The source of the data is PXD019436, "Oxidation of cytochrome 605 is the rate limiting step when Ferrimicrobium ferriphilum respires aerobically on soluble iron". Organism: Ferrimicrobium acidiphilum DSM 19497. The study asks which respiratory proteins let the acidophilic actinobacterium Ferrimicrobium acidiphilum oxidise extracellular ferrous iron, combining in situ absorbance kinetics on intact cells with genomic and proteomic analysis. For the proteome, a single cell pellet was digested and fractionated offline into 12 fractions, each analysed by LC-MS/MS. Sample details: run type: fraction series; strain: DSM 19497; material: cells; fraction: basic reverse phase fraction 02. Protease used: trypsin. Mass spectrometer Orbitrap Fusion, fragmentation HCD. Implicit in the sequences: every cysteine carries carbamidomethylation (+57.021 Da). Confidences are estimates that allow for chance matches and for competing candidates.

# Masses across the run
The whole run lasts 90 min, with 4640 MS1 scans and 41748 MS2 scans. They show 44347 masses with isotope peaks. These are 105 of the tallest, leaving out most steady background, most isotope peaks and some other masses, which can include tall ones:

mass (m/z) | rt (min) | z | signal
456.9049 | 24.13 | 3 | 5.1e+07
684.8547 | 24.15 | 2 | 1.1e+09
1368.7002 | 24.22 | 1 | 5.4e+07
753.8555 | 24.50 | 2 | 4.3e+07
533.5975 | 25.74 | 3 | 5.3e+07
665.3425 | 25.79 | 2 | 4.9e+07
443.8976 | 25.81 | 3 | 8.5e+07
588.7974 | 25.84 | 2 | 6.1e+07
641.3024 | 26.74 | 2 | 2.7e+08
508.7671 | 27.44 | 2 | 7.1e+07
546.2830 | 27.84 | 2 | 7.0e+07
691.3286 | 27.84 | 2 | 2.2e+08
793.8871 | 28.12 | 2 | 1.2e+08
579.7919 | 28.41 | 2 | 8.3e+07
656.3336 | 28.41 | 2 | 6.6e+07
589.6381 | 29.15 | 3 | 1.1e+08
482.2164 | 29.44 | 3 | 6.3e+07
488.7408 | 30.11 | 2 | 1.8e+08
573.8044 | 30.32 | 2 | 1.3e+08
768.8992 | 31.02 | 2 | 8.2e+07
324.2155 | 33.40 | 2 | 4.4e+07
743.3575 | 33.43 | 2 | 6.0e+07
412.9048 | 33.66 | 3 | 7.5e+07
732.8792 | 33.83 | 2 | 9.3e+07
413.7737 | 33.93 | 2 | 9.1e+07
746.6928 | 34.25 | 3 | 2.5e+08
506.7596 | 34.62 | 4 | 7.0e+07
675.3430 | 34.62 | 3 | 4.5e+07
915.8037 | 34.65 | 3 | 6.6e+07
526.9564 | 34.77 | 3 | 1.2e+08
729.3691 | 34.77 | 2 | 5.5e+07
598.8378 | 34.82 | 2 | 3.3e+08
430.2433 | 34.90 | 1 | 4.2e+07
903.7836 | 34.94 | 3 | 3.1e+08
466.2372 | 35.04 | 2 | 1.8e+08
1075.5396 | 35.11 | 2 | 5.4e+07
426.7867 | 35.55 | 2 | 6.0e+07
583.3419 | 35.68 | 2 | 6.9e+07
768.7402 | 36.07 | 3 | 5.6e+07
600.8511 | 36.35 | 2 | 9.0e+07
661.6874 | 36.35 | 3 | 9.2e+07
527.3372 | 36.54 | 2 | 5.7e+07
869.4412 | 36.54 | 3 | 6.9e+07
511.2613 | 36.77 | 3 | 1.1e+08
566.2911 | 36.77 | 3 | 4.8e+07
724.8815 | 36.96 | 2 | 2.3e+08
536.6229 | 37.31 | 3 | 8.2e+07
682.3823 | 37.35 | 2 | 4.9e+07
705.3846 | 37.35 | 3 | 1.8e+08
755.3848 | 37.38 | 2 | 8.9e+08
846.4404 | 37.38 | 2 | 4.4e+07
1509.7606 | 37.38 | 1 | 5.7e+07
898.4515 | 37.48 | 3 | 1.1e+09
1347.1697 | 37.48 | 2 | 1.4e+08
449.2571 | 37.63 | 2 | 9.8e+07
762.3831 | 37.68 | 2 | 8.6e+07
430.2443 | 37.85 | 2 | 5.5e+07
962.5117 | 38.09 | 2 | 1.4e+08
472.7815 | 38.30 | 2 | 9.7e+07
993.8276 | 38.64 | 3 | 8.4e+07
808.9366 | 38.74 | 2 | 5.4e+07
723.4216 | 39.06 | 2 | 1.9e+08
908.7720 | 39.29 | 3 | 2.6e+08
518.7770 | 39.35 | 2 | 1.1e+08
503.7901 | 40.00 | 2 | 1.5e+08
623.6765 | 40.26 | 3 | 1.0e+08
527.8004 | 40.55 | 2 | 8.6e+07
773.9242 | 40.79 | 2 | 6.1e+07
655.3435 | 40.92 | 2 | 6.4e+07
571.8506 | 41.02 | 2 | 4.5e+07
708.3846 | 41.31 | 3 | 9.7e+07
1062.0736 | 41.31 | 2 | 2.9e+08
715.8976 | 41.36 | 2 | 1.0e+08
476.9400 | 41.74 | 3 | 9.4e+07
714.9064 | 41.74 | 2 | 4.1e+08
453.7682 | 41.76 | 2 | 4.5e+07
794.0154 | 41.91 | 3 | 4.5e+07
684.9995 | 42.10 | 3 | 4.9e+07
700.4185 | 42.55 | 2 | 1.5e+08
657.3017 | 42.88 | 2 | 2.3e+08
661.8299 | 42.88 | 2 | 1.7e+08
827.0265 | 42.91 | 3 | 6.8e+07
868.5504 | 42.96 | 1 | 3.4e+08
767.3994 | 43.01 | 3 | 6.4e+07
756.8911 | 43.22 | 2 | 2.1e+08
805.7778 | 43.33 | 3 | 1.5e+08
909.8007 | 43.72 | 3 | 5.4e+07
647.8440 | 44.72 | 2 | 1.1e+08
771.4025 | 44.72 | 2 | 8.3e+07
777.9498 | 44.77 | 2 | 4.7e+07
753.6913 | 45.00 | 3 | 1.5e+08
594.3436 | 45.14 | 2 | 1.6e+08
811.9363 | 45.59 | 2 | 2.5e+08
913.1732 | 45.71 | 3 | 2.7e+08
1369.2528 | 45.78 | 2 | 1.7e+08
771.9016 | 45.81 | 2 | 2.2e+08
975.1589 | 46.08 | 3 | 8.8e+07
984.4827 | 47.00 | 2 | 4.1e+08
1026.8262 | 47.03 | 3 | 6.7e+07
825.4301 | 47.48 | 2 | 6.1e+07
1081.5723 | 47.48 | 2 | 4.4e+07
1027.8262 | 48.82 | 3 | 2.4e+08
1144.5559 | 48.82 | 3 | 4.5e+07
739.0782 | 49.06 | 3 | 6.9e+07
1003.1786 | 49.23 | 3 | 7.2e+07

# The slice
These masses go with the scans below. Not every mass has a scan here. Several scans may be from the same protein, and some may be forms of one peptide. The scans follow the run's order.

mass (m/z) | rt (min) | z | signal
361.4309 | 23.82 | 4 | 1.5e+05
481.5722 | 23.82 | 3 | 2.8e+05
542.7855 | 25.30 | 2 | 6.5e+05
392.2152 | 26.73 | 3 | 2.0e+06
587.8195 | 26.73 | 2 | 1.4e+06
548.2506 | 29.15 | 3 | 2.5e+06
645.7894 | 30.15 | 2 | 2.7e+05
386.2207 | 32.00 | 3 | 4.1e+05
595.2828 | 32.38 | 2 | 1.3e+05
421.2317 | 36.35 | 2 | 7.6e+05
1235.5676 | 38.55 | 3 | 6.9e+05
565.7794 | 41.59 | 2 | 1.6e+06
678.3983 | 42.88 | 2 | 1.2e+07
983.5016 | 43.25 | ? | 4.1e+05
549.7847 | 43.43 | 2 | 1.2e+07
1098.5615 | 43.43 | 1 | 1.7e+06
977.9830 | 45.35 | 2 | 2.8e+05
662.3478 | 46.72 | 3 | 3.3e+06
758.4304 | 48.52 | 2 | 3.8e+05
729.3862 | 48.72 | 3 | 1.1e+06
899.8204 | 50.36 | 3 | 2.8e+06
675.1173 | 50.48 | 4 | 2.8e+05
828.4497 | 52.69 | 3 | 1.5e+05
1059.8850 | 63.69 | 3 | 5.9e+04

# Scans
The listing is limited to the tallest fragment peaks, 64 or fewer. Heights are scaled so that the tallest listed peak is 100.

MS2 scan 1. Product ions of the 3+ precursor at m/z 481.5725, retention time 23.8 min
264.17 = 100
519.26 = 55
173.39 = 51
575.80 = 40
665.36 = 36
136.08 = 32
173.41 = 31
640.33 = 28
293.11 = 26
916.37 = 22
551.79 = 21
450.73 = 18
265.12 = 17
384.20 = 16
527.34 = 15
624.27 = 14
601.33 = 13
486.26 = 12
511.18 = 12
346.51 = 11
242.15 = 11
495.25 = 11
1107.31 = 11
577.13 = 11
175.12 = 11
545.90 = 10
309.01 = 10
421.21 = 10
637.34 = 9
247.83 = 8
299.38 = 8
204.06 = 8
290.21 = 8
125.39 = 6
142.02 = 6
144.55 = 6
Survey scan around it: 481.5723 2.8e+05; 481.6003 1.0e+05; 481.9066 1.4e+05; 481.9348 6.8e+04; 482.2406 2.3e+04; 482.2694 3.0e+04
Rank 1: YEIHEEDPVRR
Reliability: very high, 99%
Fragment annotation: 175.12 is y1; 527.34 is y4; 264.17 is y4(2+); 450.73 is y7(2+); 519.26 is y8(2+); 346.51 is y8(3+); 575.80 is y9(2+); 384.20 is y9(3+); 640.33 is y10(2+); 293.11 is b2; 916.37 is b7; 265.12 is a2; 511.18 is internal HEED; 136.08 is imm(Y)

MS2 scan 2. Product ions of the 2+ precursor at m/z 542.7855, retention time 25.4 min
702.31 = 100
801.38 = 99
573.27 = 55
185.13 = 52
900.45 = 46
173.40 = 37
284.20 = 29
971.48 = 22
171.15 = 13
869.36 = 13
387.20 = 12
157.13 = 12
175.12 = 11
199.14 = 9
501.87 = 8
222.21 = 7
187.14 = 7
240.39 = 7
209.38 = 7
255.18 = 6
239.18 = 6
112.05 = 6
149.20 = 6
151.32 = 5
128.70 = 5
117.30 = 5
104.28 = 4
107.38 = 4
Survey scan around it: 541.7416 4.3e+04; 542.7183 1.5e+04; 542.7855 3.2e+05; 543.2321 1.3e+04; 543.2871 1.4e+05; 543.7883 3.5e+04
Rank 1: IAVVEGEPDR
Reliability: very high, 99%
Fragment annotation: 175.12 is y1; 387.20 is y3; 573.27 is y5; 702.31 is y6; 801.38 is y7; 900.45 is y8; 971.48 is y9; 185.13 is b2; 284.20 is b3; 157.13 is a2; 171.15 is internal VV-28; 199.14 is internal VV

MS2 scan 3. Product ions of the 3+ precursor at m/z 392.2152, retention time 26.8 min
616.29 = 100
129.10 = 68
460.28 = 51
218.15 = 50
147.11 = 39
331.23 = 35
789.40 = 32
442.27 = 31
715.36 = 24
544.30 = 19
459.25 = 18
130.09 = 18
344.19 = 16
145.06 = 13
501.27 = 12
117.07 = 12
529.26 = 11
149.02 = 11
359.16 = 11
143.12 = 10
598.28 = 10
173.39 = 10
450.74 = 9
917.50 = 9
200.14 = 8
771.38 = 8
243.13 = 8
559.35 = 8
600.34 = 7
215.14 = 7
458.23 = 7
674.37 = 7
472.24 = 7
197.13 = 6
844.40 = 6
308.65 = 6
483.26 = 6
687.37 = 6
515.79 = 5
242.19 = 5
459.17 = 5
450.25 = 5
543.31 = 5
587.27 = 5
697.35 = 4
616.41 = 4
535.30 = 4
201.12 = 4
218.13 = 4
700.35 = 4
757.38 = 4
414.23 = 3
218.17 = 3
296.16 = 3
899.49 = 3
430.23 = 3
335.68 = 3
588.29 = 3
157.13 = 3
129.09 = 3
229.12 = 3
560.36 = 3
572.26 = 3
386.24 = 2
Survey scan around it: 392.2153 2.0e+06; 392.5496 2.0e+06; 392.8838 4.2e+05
Rank 1: SGLKDDVELAK
Reliability: very high, 99%
Fragment annotation: 147.11 is y1; 218.15 is y2; 331.23 is y3; 460.28 is y4; 559.35 is y5; 674.37 is y6; 789.40 is y7; 917.50 is y8; 459.25 is y8(2+); 515.79 is y9(2+); 544.30 is y10(2+); 145.06 is b2; 386.24 is b4; 501.27 is b5; 616.29 is b6; 308.65 is b6(2+); 715.36 is b7; 844.40 is b8; 129.10 is y1-18; 130.09 is y1-17; 200.14 is y2-18; 201.12 is y2-17; 442.27 is y4-18; 771.38 is y7-18; 899.49 is y8-18; 450.25 is y8-18(2+); 450.74 is y8-17(2+); 535.30 is y10-18(2+); 483.26 is b5-18; 598.28 is b6-18; 697.35 is b7-18; 117.07 is a2; 687.37 is a7; 215.14 is internal EL-28; 229.12 is internal VE; 242.19 is internal LK; 243.13 is internal EL; 359.16 is internal KDD; 414.23 is internal GLKD; 458.23 is internal KDDV; 459.17 is internal DDVE; 472.24 is internal LKDD

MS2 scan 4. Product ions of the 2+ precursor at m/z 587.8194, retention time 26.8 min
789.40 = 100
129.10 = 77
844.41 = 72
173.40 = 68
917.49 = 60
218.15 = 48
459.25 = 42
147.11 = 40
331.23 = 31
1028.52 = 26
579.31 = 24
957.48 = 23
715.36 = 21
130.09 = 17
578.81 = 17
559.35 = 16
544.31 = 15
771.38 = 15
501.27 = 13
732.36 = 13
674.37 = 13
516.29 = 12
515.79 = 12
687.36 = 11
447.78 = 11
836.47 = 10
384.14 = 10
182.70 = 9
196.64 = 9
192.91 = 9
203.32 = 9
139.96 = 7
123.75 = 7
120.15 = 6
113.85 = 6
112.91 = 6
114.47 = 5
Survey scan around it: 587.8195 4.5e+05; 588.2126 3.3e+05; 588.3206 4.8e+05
Same neutral mass as scan 3, in a different charge state and at about the same time. Recurring here: that scan's y3, y5, y6, y7, y8, y8(2+), y9(2+) and y10(2+).
Rank 1: SGLKDDVELAK
Reliability: very high, 99%
Fragment annotation: 147.11 is y1; 218.15 is y2; 331.23 is y3; 559.35 is y5; 674.37 is y6; 789.40 is y7; 917.49 is y8; 459.25 is y8(2+); 515.79 is y9(2+); 544.31 is y10(2+); 501.27 is b5; 715.36 is b7; 844.41 is b8; 957.48 is b9; 1028.52 is b10; 129.10 is y1-18; 130.09 is y1-17; 771.38 is y7-18; 687.36 is a7; 578.81 is parent-18(2+); 579.31 is parent-17(2+); 516.29 is y9(2+) 13C

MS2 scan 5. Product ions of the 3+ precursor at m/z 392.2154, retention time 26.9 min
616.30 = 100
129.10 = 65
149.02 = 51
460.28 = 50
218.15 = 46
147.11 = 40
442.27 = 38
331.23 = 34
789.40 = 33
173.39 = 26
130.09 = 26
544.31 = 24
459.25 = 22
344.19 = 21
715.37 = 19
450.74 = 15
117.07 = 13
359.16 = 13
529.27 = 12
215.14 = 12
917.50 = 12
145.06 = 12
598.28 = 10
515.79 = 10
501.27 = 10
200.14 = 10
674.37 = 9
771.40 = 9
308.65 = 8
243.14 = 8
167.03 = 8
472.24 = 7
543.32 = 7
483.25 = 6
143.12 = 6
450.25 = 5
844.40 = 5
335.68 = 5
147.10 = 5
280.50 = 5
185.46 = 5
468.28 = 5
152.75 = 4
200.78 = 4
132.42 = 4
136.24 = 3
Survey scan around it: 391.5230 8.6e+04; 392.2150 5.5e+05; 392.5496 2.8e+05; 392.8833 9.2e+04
Same neutral mass as scan 4, in a different charge state and at about the same time. The peaks in common include that scan's y2, y3, y6, y7, y8, y8(2+), y9(2+) and y10(2+).
Rank 1: SGLKDDVELAK
Reliability: very high, 99%
Fragment annotation: 147.11 is y1; 218.15 is y2; 331.23 is y3; 460.28 is y4; 674.37 is y6; 789.40 is y7; 917.50 is y8; 459.25 is y8(2+); 515.79 is y9(2+); 544.31 is y10(2+); 145.06 is b2; 501.27 is b5; 616.30 is b6; 308.65 is b6(2+); 715.37 is b7; 844.40 is b8; 129.10 is y1-18; 130.09 is y1-17; 200.14 is y2-18; 442.27 is y4-18; 771.40 is y7-18; 450.25 is y8-18(2+); 450.74 is y8-17(2+); 483.25 is b5-18; 598.28 is b6-18; 117.07 is a2; 215.14 is internal EL-28; 243.14 is internal EL; 359.16 is internal KDD; 472.24 is internal LKDD

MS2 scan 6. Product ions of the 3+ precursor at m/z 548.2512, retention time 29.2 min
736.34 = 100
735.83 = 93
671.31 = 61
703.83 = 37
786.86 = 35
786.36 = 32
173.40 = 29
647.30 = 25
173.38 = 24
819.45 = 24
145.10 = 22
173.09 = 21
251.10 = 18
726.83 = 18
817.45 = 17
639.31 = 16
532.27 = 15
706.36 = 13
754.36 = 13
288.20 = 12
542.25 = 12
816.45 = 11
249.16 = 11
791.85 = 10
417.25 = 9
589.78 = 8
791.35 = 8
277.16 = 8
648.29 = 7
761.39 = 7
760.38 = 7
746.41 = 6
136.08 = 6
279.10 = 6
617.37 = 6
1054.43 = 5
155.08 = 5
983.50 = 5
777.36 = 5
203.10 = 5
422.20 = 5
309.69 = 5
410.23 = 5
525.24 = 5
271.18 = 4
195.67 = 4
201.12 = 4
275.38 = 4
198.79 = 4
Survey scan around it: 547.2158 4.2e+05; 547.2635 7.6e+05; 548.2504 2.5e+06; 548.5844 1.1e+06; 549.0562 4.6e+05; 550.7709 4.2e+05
Rank 1: ATEYRDM(ox)LDDELR
Reliability: very high, 99%
Fragment annotation: 288.20 is y2; 417.25 is y3; 532.27 is y4; 647.30 is y5; 589.78 is y9(2+); 671.31 is y10(2+); 735.83 is y11(2+); 786.36 is y12(2+); 173.09 is b2; 736.34 is b6; 271.18 is y2-17; 639.31 is y10-64(2+); 703.83 is y11-64(2+); 726.83 is y11-18(2+); 754.36 is y12-64(2+); 777.36 is y12-18(2+); 155.08 is b2-18; 145.10 is a2; 542.25 is parent-18(3+); 136.08 is imm(Y); 786.86 is y12(2+) 13C

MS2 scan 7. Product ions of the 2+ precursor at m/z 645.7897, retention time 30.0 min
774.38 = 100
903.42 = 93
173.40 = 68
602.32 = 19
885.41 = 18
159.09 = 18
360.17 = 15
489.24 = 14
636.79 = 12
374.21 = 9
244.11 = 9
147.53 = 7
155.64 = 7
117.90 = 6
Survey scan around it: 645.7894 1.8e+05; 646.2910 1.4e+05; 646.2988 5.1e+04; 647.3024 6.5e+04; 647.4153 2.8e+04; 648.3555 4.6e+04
Rank 1: GSGWEGDLDAQR
Reliability: high, 90%
Fragment annotation: 374.21 is y3; 489.24 is y4; 602.32 is y5; 774.38 is y7; 903.42 is y8; 885.41 is y8-18; 636.79 is parent-18(2+); 244.11 is internal GW; 159.09 is imm(W)

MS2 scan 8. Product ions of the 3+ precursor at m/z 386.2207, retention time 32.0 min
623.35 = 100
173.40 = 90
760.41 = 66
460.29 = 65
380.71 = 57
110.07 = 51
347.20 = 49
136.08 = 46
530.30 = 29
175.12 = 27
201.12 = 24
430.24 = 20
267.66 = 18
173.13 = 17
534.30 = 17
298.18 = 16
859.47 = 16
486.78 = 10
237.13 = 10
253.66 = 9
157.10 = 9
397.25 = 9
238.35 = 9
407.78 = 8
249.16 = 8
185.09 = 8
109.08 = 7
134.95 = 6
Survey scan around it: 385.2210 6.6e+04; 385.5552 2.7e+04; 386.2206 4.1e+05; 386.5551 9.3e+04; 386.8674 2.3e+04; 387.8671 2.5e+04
Rank 1: PSLVHYIATR
Reliability: very high, 99%
Fragment annotation: 175.12 is y1; 347.20 is y3; 460.29 is y4; 623.35 is y5; 760.41 is y6; 380.71 is y6(2+); 430.24 is y7(2+); 530.30 is y9(2+); 185.09 is b2; 298.18 is b3; 397.25 is b4; 534.30 is b5; 267.66 is b5(2+); 157.10 is a2; 173.13 is internal SL-28; 201.12 is internal SL; 237.13 is internal VH; 110.07 is imm(H); 136.08 is imm(Y)

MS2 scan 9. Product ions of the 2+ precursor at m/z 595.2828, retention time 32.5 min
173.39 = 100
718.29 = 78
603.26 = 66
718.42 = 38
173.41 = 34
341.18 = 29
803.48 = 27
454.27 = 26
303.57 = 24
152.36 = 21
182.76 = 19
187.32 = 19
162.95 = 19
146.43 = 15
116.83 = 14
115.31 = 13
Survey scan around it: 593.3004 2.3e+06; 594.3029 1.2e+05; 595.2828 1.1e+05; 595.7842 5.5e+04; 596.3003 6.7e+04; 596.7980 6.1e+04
Rank 1: GTLSIDPGATEE
Reliability: low, 60%
Fragment annotation: 603.26 is y6; 718.29 is y7; 341.18 is b4-18; 454.27 is b5-18

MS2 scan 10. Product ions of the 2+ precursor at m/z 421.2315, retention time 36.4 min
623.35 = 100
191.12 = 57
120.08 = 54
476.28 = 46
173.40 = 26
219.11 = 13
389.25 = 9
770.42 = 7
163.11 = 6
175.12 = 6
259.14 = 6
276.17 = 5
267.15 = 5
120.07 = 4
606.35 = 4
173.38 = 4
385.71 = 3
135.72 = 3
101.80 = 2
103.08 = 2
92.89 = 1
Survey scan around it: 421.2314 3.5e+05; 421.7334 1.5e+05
Rank 1: AFFSITR
Reliability: very high, 99%
Fragment annotation: 175.12 is y1; 276.17 is y2; 389.25 is y3; 476.28 is y4; 623.35 is y5; 770.42 is y6; 385.71 is y6(2+); 219.11 is b2; 259.14 is y2-17; 191.12 is a2; 120.08 is imm(F)

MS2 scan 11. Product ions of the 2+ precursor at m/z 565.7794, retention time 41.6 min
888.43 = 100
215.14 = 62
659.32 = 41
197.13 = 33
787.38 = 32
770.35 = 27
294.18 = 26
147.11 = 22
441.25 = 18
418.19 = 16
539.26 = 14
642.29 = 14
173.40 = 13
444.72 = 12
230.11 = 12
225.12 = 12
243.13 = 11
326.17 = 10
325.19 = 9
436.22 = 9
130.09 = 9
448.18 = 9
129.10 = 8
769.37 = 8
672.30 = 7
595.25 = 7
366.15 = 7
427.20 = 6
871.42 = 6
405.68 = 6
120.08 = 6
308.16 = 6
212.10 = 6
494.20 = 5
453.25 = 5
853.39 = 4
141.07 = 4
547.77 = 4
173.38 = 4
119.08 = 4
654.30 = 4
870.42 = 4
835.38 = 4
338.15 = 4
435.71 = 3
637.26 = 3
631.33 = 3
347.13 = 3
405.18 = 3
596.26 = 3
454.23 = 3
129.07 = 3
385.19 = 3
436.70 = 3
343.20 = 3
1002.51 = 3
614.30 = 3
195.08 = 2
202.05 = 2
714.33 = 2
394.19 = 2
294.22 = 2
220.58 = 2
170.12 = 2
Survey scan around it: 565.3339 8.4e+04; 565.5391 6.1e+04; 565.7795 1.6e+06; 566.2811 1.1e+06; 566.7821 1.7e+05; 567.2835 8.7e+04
Rank 1: ELTQW(diox)FFK
Reliability: high, 90%
Fragment annotation: 147.11 is y1; 294.18 is y2; 441.25 is y3; 659.32 is y4; 787.38 is y5; 394.19 is y5(2+); 888.43 is y6; 444.72 is y6(2+); 243.13 is b2; 129.10 is y1-18; 130.09 is y1-17; 642.29 is y4-17; 770.35 is y5-17; 870.42 is y6-18; 435.71 is y6-18(2+); 225.12 is b2-18; 326.17 is b3-18; 454.23 is b4-18; 672.30 is b5-18; 215.14 is a2; 212.10 is internal TQ-18; 230.11 is internal TQ; 325.19 is internal LTQ-18; 338.15 is internal W(diox)F-28; 343.20 is internal LTQ; 347.13 is internal QW(diox); 366.15 is internal W(diox)F; 448.18 is internal TQW(diox); 494.20 is internal QW(diox)F; 595.25 is internal TQW(diox)F; 120.08 is imm(F)

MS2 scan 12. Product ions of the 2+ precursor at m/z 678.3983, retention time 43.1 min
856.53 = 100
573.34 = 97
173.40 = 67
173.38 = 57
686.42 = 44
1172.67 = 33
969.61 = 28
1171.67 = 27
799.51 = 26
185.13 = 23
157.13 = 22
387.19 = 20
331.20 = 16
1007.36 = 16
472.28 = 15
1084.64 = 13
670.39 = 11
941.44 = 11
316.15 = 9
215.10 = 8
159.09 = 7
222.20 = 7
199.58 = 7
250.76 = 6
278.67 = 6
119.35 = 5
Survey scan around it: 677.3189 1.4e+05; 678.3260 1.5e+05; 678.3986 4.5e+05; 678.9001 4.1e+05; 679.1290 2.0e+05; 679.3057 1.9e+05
Rank 1: ALSDLGLIPSTLR
Reliability: very high, 99%
Fragment annotation: 573.34 is y5; 686.42 is y6; 799.51 is y7; 856.53 is y8; 969.61 is y9; 1084.64 is y10; 1171.67 is y11; 185.13 is b2; 387.19 is b4; 670.39 is b7; 157.13 is a2; 316.15 is internal LSD; 1172.67 is y11 13C

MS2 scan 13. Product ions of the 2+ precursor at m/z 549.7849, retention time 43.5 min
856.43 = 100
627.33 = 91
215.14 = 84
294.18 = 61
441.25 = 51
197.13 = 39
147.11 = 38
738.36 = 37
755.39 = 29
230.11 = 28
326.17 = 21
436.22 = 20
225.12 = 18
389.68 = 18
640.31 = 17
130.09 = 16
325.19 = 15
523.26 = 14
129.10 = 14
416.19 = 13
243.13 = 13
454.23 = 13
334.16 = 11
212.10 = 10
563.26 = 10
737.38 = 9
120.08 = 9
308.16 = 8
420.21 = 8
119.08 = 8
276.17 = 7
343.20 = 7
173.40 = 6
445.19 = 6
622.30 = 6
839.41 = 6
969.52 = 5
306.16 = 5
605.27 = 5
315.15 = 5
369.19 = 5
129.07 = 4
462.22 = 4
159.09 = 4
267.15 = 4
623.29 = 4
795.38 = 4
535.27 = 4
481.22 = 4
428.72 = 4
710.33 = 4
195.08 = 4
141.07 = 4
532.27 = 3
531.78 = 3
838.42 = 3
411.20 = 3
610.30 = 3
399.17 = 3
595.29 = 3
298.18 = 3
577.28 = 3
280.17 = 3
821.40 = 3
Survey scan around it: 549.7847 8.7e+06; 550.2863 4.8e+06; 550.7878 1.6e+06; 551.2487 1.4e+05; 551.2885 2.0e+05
Compared with scan 11, this peptide measures about 31.99 Da lighter. The peaks in common include that scan's b2, y1, y2 and y3. Moved by the same mass, divided by the ion's charge: that scan's y4 to 627.33, y5 to 755.39, y6 to 856.43, y6(2+) to 428.72.
Rank 1: ELTQWFFK
Reliability: very high, 99%
Fragment annotation: 147.11 is y1; 294.18 is y2; 441.25 is y3; 627.33 is y4; 755.39 is y5; 856.43 is y6; 428.72 is y6(2+); 969.52 is y7; 243.13 is b2; 129.10 is y1-18; 130.09 is y1-17; 276.17 is y2-18; 610.30 is y4-17; 738.36 is y5-17; 838.42 is y6-18; 839.41 is y6-17; 420.21 is y6-17(2+); 225.12 is b2-18; 326.17 is b3-18; 454.23 is b4-18; 640.31 is b5-18; 215.14 is a2; 212.10 is internal TQ-18; 230.11 is internal TQ; 306.16 is internal WF-28; 315.15 is internal QW; 325.19 is internal LTQ-18; 334.16 is internal WF; 343.20 is internal LTQ; 416.19 is internal TQW; 462.22 is internal QWF; 481.22 is internal WFF; 563.26 is internal TQWF; 120.08 is imm(F); 159.09 is imm(W)

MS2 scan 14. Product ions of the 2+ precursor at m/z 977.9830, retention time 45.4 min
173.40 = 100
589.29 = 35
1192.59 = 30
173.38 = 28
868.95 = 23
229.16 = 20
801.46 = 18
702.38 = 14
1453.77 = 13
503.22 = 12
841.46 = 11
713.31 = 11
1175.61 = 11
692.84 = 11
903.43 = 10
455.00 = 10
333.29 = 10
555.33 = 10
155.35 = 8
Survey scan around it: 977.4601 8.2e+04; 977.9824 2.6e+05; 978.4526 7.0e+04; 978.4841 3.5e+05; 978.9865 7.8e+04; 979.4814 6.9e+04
Rank 1: EIMEFLNNYVIGQEGAK
Reliability: high, 90%
Fragment annotation: 589.29 is y6; 702.38 is y7; 1192.59 is y11; 503.22 is b4

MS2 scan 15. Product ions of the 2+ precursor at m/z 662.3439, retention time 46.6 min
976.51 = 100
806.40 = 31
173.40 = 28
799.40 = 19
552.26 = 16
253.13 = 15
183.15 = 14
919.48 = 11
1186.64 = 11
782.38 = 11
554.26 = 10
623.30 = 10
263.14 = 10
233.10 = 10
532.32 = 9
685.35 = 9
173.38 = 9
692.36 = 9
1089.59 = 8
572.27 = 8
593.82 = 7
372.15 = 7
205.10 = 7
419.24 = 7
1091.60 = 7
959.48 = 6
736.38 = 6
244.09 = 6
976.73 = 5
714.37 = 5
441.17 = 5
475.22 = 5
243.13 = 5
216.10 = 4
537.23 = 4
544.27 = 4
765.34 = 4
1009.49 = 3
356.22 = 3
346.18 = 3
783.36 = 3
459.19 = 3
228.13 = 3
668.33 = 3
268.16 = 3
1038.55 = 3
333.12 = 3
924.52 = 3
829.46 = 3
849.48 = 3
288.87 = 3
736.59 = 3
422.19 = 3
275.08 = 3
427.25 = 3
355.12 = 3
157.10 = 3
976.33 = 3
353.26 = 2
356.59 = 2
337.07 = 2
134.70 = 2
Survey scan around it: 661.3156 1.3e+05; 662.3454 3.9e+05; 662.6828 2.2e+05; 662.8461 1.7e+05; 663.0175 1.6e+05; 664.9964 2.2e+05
Rank 1: TMLELLAPMAPH
Reliability: very high, 99%
Fragment annotation: 253.13 is y2; 552.26 is y5; 623.30 is y6; 736.38 is y7; 849.48 is y8; 1091.60 is y10; 233.10 is b2; 346.18 is b3; 475.22 is b4; 205.10 is a2

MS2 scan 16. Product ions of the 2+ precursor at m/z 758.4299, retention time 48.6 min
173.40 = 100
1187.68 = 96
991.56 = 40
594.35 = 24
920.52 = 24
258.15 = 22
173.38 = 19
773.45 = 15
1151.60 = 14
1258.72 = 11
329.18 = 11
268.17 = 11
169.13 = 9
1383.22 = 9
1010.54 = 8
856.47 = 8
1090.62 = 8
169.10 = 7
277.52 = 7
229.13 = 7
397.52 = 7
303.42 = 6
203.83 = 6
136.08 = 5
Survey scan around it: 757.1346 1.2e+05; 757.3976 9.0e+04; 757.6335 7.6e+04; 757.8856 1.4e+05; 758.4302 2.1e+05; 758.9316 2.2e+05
Rank 1: SGIAPVAFELATLAR
Reliability: high, 90%
Fragment annotation: 773.45 is y7; 920.52 is y8; 991.56 is y9; 1090.62 is y10; 1187.68 is y11; 594.35 is y11(2+); 1258.72 is y12; 258.15 is b3; 329.18 is b4; 229.13 is y2-17; 169.10 is internal AP; 268.17 is internal APV

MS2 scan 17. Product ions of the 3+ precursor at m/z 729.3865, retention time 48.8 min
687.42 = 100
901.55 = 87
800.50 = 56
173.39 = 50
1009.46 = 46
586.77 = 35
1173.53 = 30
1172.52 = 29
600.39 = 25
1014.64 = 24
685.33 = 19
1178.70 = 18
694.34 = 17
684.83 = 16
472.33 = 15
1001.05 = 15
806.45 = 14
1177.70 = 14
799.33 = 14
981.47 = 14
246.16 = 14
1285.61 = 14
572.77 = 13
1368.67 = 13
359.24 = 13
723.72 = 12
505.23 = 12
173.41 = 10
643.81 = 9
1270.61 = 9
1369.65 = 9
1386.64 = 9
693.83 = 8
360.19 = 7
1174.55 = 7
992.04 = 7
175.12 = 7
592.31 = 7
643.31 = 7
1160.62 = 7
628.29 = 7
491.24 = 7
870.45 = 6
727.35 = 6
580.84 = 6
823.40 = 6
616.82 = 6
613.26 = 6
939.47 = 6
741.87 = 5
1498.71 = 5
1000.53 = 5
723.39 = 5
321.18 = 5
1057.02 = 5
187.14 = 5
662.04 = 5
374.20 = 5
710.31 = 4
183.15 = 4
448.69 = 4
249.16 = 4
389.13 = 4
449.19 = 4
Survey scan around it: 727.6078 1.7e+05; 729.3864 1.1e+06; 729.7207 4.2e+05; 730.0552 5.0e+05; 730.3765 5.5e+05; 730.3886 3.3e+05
Rank 1: GEPDRDEPIYLTISQLIAR
Reliability: very high, 99%
Fragment annotation: 175.12 is y1; 246.16 is y2; 359.24 is y3; 472.33 is y4; 600.39 is y5; 687.42 is y6; 800.50 is y7; 901.55 is y8; 1014.64 is y9; 1177.70 is y10; 799.33 is b7; 448.69 is b8(2+); 1009.46 is b9; 505.23 is b9(2+); 1172.52 is b10; 586.77 is b10(2+); 1285.61 is b11; 643.31 is b11(2+); 693.83 is b12(2+); 580.84 is y10-17(2+); 992.04 is y17-17(2+); 684.83 is b12-18(2+); 981.47 is a9; 723.39 is parent-18(3+); 723.72 is parent-17(3+); 613.26 is internal PDRDE; 710.31 is internal PDRDEP; 643.81 is b11(2+) 13C; 685.33 is b12-18(2+) 13C; 1173.53 is b10 13C; 1178.70 is y10 13C

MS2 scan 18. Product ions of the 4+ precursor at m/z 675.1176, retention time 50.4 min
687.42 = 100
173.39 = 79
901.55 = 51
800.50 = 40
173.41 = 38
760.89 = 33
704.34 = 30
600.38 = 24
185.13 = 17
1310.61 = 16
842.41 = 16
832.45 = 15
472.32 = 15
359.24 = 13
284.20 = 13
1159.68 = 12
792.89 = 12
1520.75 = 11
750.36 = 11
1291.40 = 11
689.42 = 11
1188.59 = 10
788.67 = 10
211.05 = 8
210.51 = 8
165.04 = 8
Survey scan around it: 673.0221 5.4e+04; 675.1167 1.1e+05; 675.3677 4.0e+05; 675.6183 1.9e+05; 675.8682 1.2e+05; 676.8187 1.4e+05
Against scan 17, this peptide measures about 511.30 Da heavier. Shared peaks include that scan's y3, y4, y5, y6, y7 and y8. Shifted by that mass, divided by the ion's charge: that scan's b7 to 1310.61 (b12 here), b8(2+) to 704.34 (b13(2+) here), b9 to 1520.75 (b14 here), b9(2+) to 760.89 (b14(2+) here), b10(2+) to 842.41 (b15(2+) here).
Rank 1: IAVVEGEPDRDEPIYLTISQLIAR
Reliability: very high, 99%
Fragment annotation: 359.24 is y3; 472.32 is y4; 600.38 is y5; 687.42 is y6; 800.50 is y7; 901.55 is y8; 185.13 is b2; 284.20 is b3; 1310.61 is b12; 704.34 is b13(2+); 1520.75 is b14; 760.89 is b14(2+); 842.41 is b15(2+); 1159.68 is y10-18

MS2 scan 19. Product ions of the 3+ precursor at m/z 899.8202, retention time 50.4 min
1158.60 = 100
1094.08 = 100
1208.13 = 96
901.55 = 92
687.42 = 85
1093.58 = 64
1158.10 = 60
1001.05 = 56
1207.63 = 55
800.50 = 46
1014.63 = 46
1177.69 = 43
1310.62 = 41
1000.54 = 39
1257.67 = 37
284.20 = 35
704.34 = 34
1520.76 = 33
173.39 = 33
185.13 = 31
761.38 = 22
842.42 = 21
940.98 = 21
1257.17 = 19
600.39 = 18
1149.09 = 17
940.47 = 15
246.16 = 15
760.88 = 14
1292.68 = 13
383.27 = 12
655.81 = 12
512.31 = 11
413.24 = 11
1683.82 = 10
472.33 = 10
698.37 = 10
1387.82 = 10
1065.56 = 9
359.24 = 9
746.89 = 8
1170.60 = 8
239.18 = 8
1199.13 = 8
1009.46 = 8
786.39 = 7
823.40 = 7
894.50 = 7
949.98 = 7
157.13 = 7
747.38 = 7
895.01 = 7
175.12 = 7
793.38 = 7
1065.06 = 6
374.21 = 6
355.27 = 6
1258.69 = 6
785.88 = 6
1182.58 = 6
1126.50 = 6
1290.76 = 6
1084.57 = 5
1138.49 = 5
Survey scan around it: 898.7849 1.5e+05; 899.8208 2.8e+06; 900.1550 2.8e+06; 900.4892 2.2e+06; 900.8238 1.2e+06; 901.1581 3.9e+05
Same neutral mass as scan 18, at another charge and at about the same time. The peaks in common include that scan's b14(2+), b15(2+), y3, y4, y5, y6, y7 and y8.
Rank 1: IAVVEGEPDRDEPIYLTISQLIAR
Reliability: very high, 99%
Fragment annotation: 175.12 is y1; 246.16 is y2; 359.24 is y3; 472.33 is y4; 600.39 is y5; 687.42 is y6; 800.50 is y7; 901.55 is y8; 1014.63 is y9; 1177.69 is y10; 1387.82 is y12; 894.50 is y15(2+); 1000.54 is y17(2+); 1065.06 is y18(2+); 1093.58 is y19(2+); 1158.10 is y20(2+); 1207.63 is y21(2+); 1257.17 is y22(2+); 1292.68 is y23(2+); 185.13 is b2; 284.20 is b3; 383.27 is b4; 512.31 is b5; 698.37 is b7; 1310.62 is b12; 655.81 is b12(2+); 704.34 is b13(2+); 1520.76 is b14; 760.88 is b14(2+); 1683.82 is b15; 842.42 is b15(2+); 1084.57 is y19-18(2+); 1149.09 is y20-18(2+); 940.47 is b17-18(2+); 157.13 is a2; 355.27 is a4; 374.21 is internal PIY; 761.38 is b14(2+) 13C; 940.98 is b17-18(2+) 13C; 1001.05 is y17(2+) 13C; 1065.56 is y18(2+) 13C; 1094.08 is y19(2+) 13C; 1158.60 is y20(2+) 13C; 1208.13 is y21(2+) 13C; 1257.67 is y22(2+) 13C

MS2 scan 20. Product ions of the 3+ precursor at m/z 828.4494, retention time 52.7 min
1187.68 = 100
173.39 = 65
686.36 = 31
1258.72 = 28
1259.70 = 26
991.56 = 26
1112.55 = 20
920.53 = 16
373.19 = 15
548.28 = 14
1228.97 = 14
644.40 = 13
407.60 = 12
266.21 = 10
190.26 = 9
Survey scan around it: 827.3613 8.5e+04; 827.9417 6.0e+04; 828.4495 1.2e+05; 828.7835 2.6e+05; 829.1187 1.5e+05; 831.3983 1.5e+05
Against scan 16, the neutral mass is about 967.48 Da heavier. The peaks in common include scan 16's y8, y9, y11 and y12.
Rank 1: CVILAEPQGSGIAPVAFELATLAR
Reliability: high, 90%
Fragment annotation: 644.40 is y6; 920.53 is y8; 991.56 is y9; 1187.68 is y11; 1258.72 is y12; 373.19 is b3; 686.36 is b6; 1112.55 is b11

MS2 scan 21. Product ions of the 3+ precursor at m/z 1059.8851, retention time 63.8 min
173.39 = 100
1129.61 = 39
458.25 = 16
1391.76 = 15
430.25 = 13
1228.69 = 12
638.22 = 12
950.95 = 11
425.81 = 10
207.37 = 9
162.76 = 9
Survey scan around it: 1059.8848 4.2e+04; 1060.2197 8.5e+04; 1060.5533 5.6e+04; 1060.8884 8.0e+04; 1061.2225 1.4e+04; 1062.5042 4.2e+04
Rank 1: MLNVPFAIADATALTEAGYVGEDVENILLK
Reliability: low, 60%
Fragment annotation: 1129.61 is y10; 1228.69 is y11; 1391.76 is y12; 458.25 is b4; 430.25 is a4

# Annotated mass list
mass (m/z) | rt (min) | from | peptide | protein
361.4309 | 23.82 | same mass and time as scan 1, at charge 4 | YEIHEEDPVRR | p-aminobenzoate N-oxygenase AurF (A0A0D8FUP8)
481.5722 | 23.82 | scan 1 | YEIHEEDPVRR | p-aminobenzoate N-oxygenase AurF (A0A0D8FUP8)
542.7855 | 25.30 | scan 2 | IAVVEGEPDR | leuS
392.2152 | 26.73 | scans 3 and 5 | SGLKDDVELAK | clpX
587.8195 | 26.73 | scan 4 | SGLKDDVELAK | clpX
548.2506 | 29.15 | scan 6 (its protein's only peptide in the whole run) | ATEYRDM(ox)LDDELR | rpmC (rests on one peptide)
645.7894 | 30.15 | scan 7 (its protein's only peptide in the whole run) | GSGWEGDLDAQR | Antitoxin VapB11 (A0A0D8FTB3) (rests on one peptide)
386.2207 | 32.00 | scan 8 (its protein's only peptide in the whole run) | PSLVHYIATR | qorA (rests on one peptide)
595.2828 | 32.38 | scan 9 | GTLSIDPGATEE (uncertain) | leuS, if the peptide is right
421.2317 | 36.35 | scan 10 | AFFSITR | p-aminobenzoate N-oxygenase AurF (A0A0D8FUP8)
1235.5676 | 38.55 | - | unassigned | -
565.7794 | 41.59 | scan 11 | ELTQW(diox)FFK | leuS
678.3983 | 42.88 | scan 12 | ALSDLGLIPSTLR | leuS
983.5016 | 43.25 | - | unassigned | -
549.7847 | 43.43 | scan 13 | ELTQWFFK | leuS
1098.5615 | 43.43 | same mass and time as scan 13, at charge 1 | ELTQWFFK | leuS
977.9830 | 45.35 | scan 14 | EIMEFLNNYVIGQEGAK | clpX
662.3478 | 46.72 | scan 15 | TMLELLAPMAPH | leuS
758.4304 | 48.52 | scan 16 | SGIAPVAFELATLAR | etfA
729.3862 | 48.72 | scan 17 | GEPDRDEPIYLTISQLIAR | leuS
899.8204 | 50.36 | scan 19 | IAVVEGEPDRDEPIYLTISQLIAR | leuS
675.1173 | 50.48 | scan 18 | IAVVEGEPDRDEPIYLTISQLIAR | leuS
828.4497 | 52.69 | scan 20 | CVILAEPQGSGIAPVAFELATLAR | etfA
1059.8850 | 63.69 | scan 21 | MLNVPFAIADATALTEAGYVGEDVENILLK (uncertain) | clpX, if the peptide is right

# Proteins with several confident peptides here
- Scans 1 and 10: 2 peptides of p-aminobenzoate N-oxygenase AurF (FEAC_14740, A0A0D8FUP8). These scans cover residues 96-113 of its 341 residues.
- Scans 2, 11, 12, 13, 15, 17, 18 and 19: 6 peptides of Leucine--tRNA ligase (leuS, A0A0D8FV22). These scans cover residues 197-204, 559-571, 653-676 and 719-730 of its 820 residues. Scan 9 may belong here too.
- Scans 3, 4, 5 and 14: 2 peptides of ATP-dependent Clp protease ATP-binding subunit ClpX (clpX, A0A0D8FYG8). These scans cover residues 67-83 and 99-109 of its 420 residues. Scan 21 may belong here too.
- Scans 16 and 20: 2 peptides of Electron transfer flavoprotein subunit alpha (etfA, A0A0D8FSW0). These scans cover residues 5-28 of its 323 residues.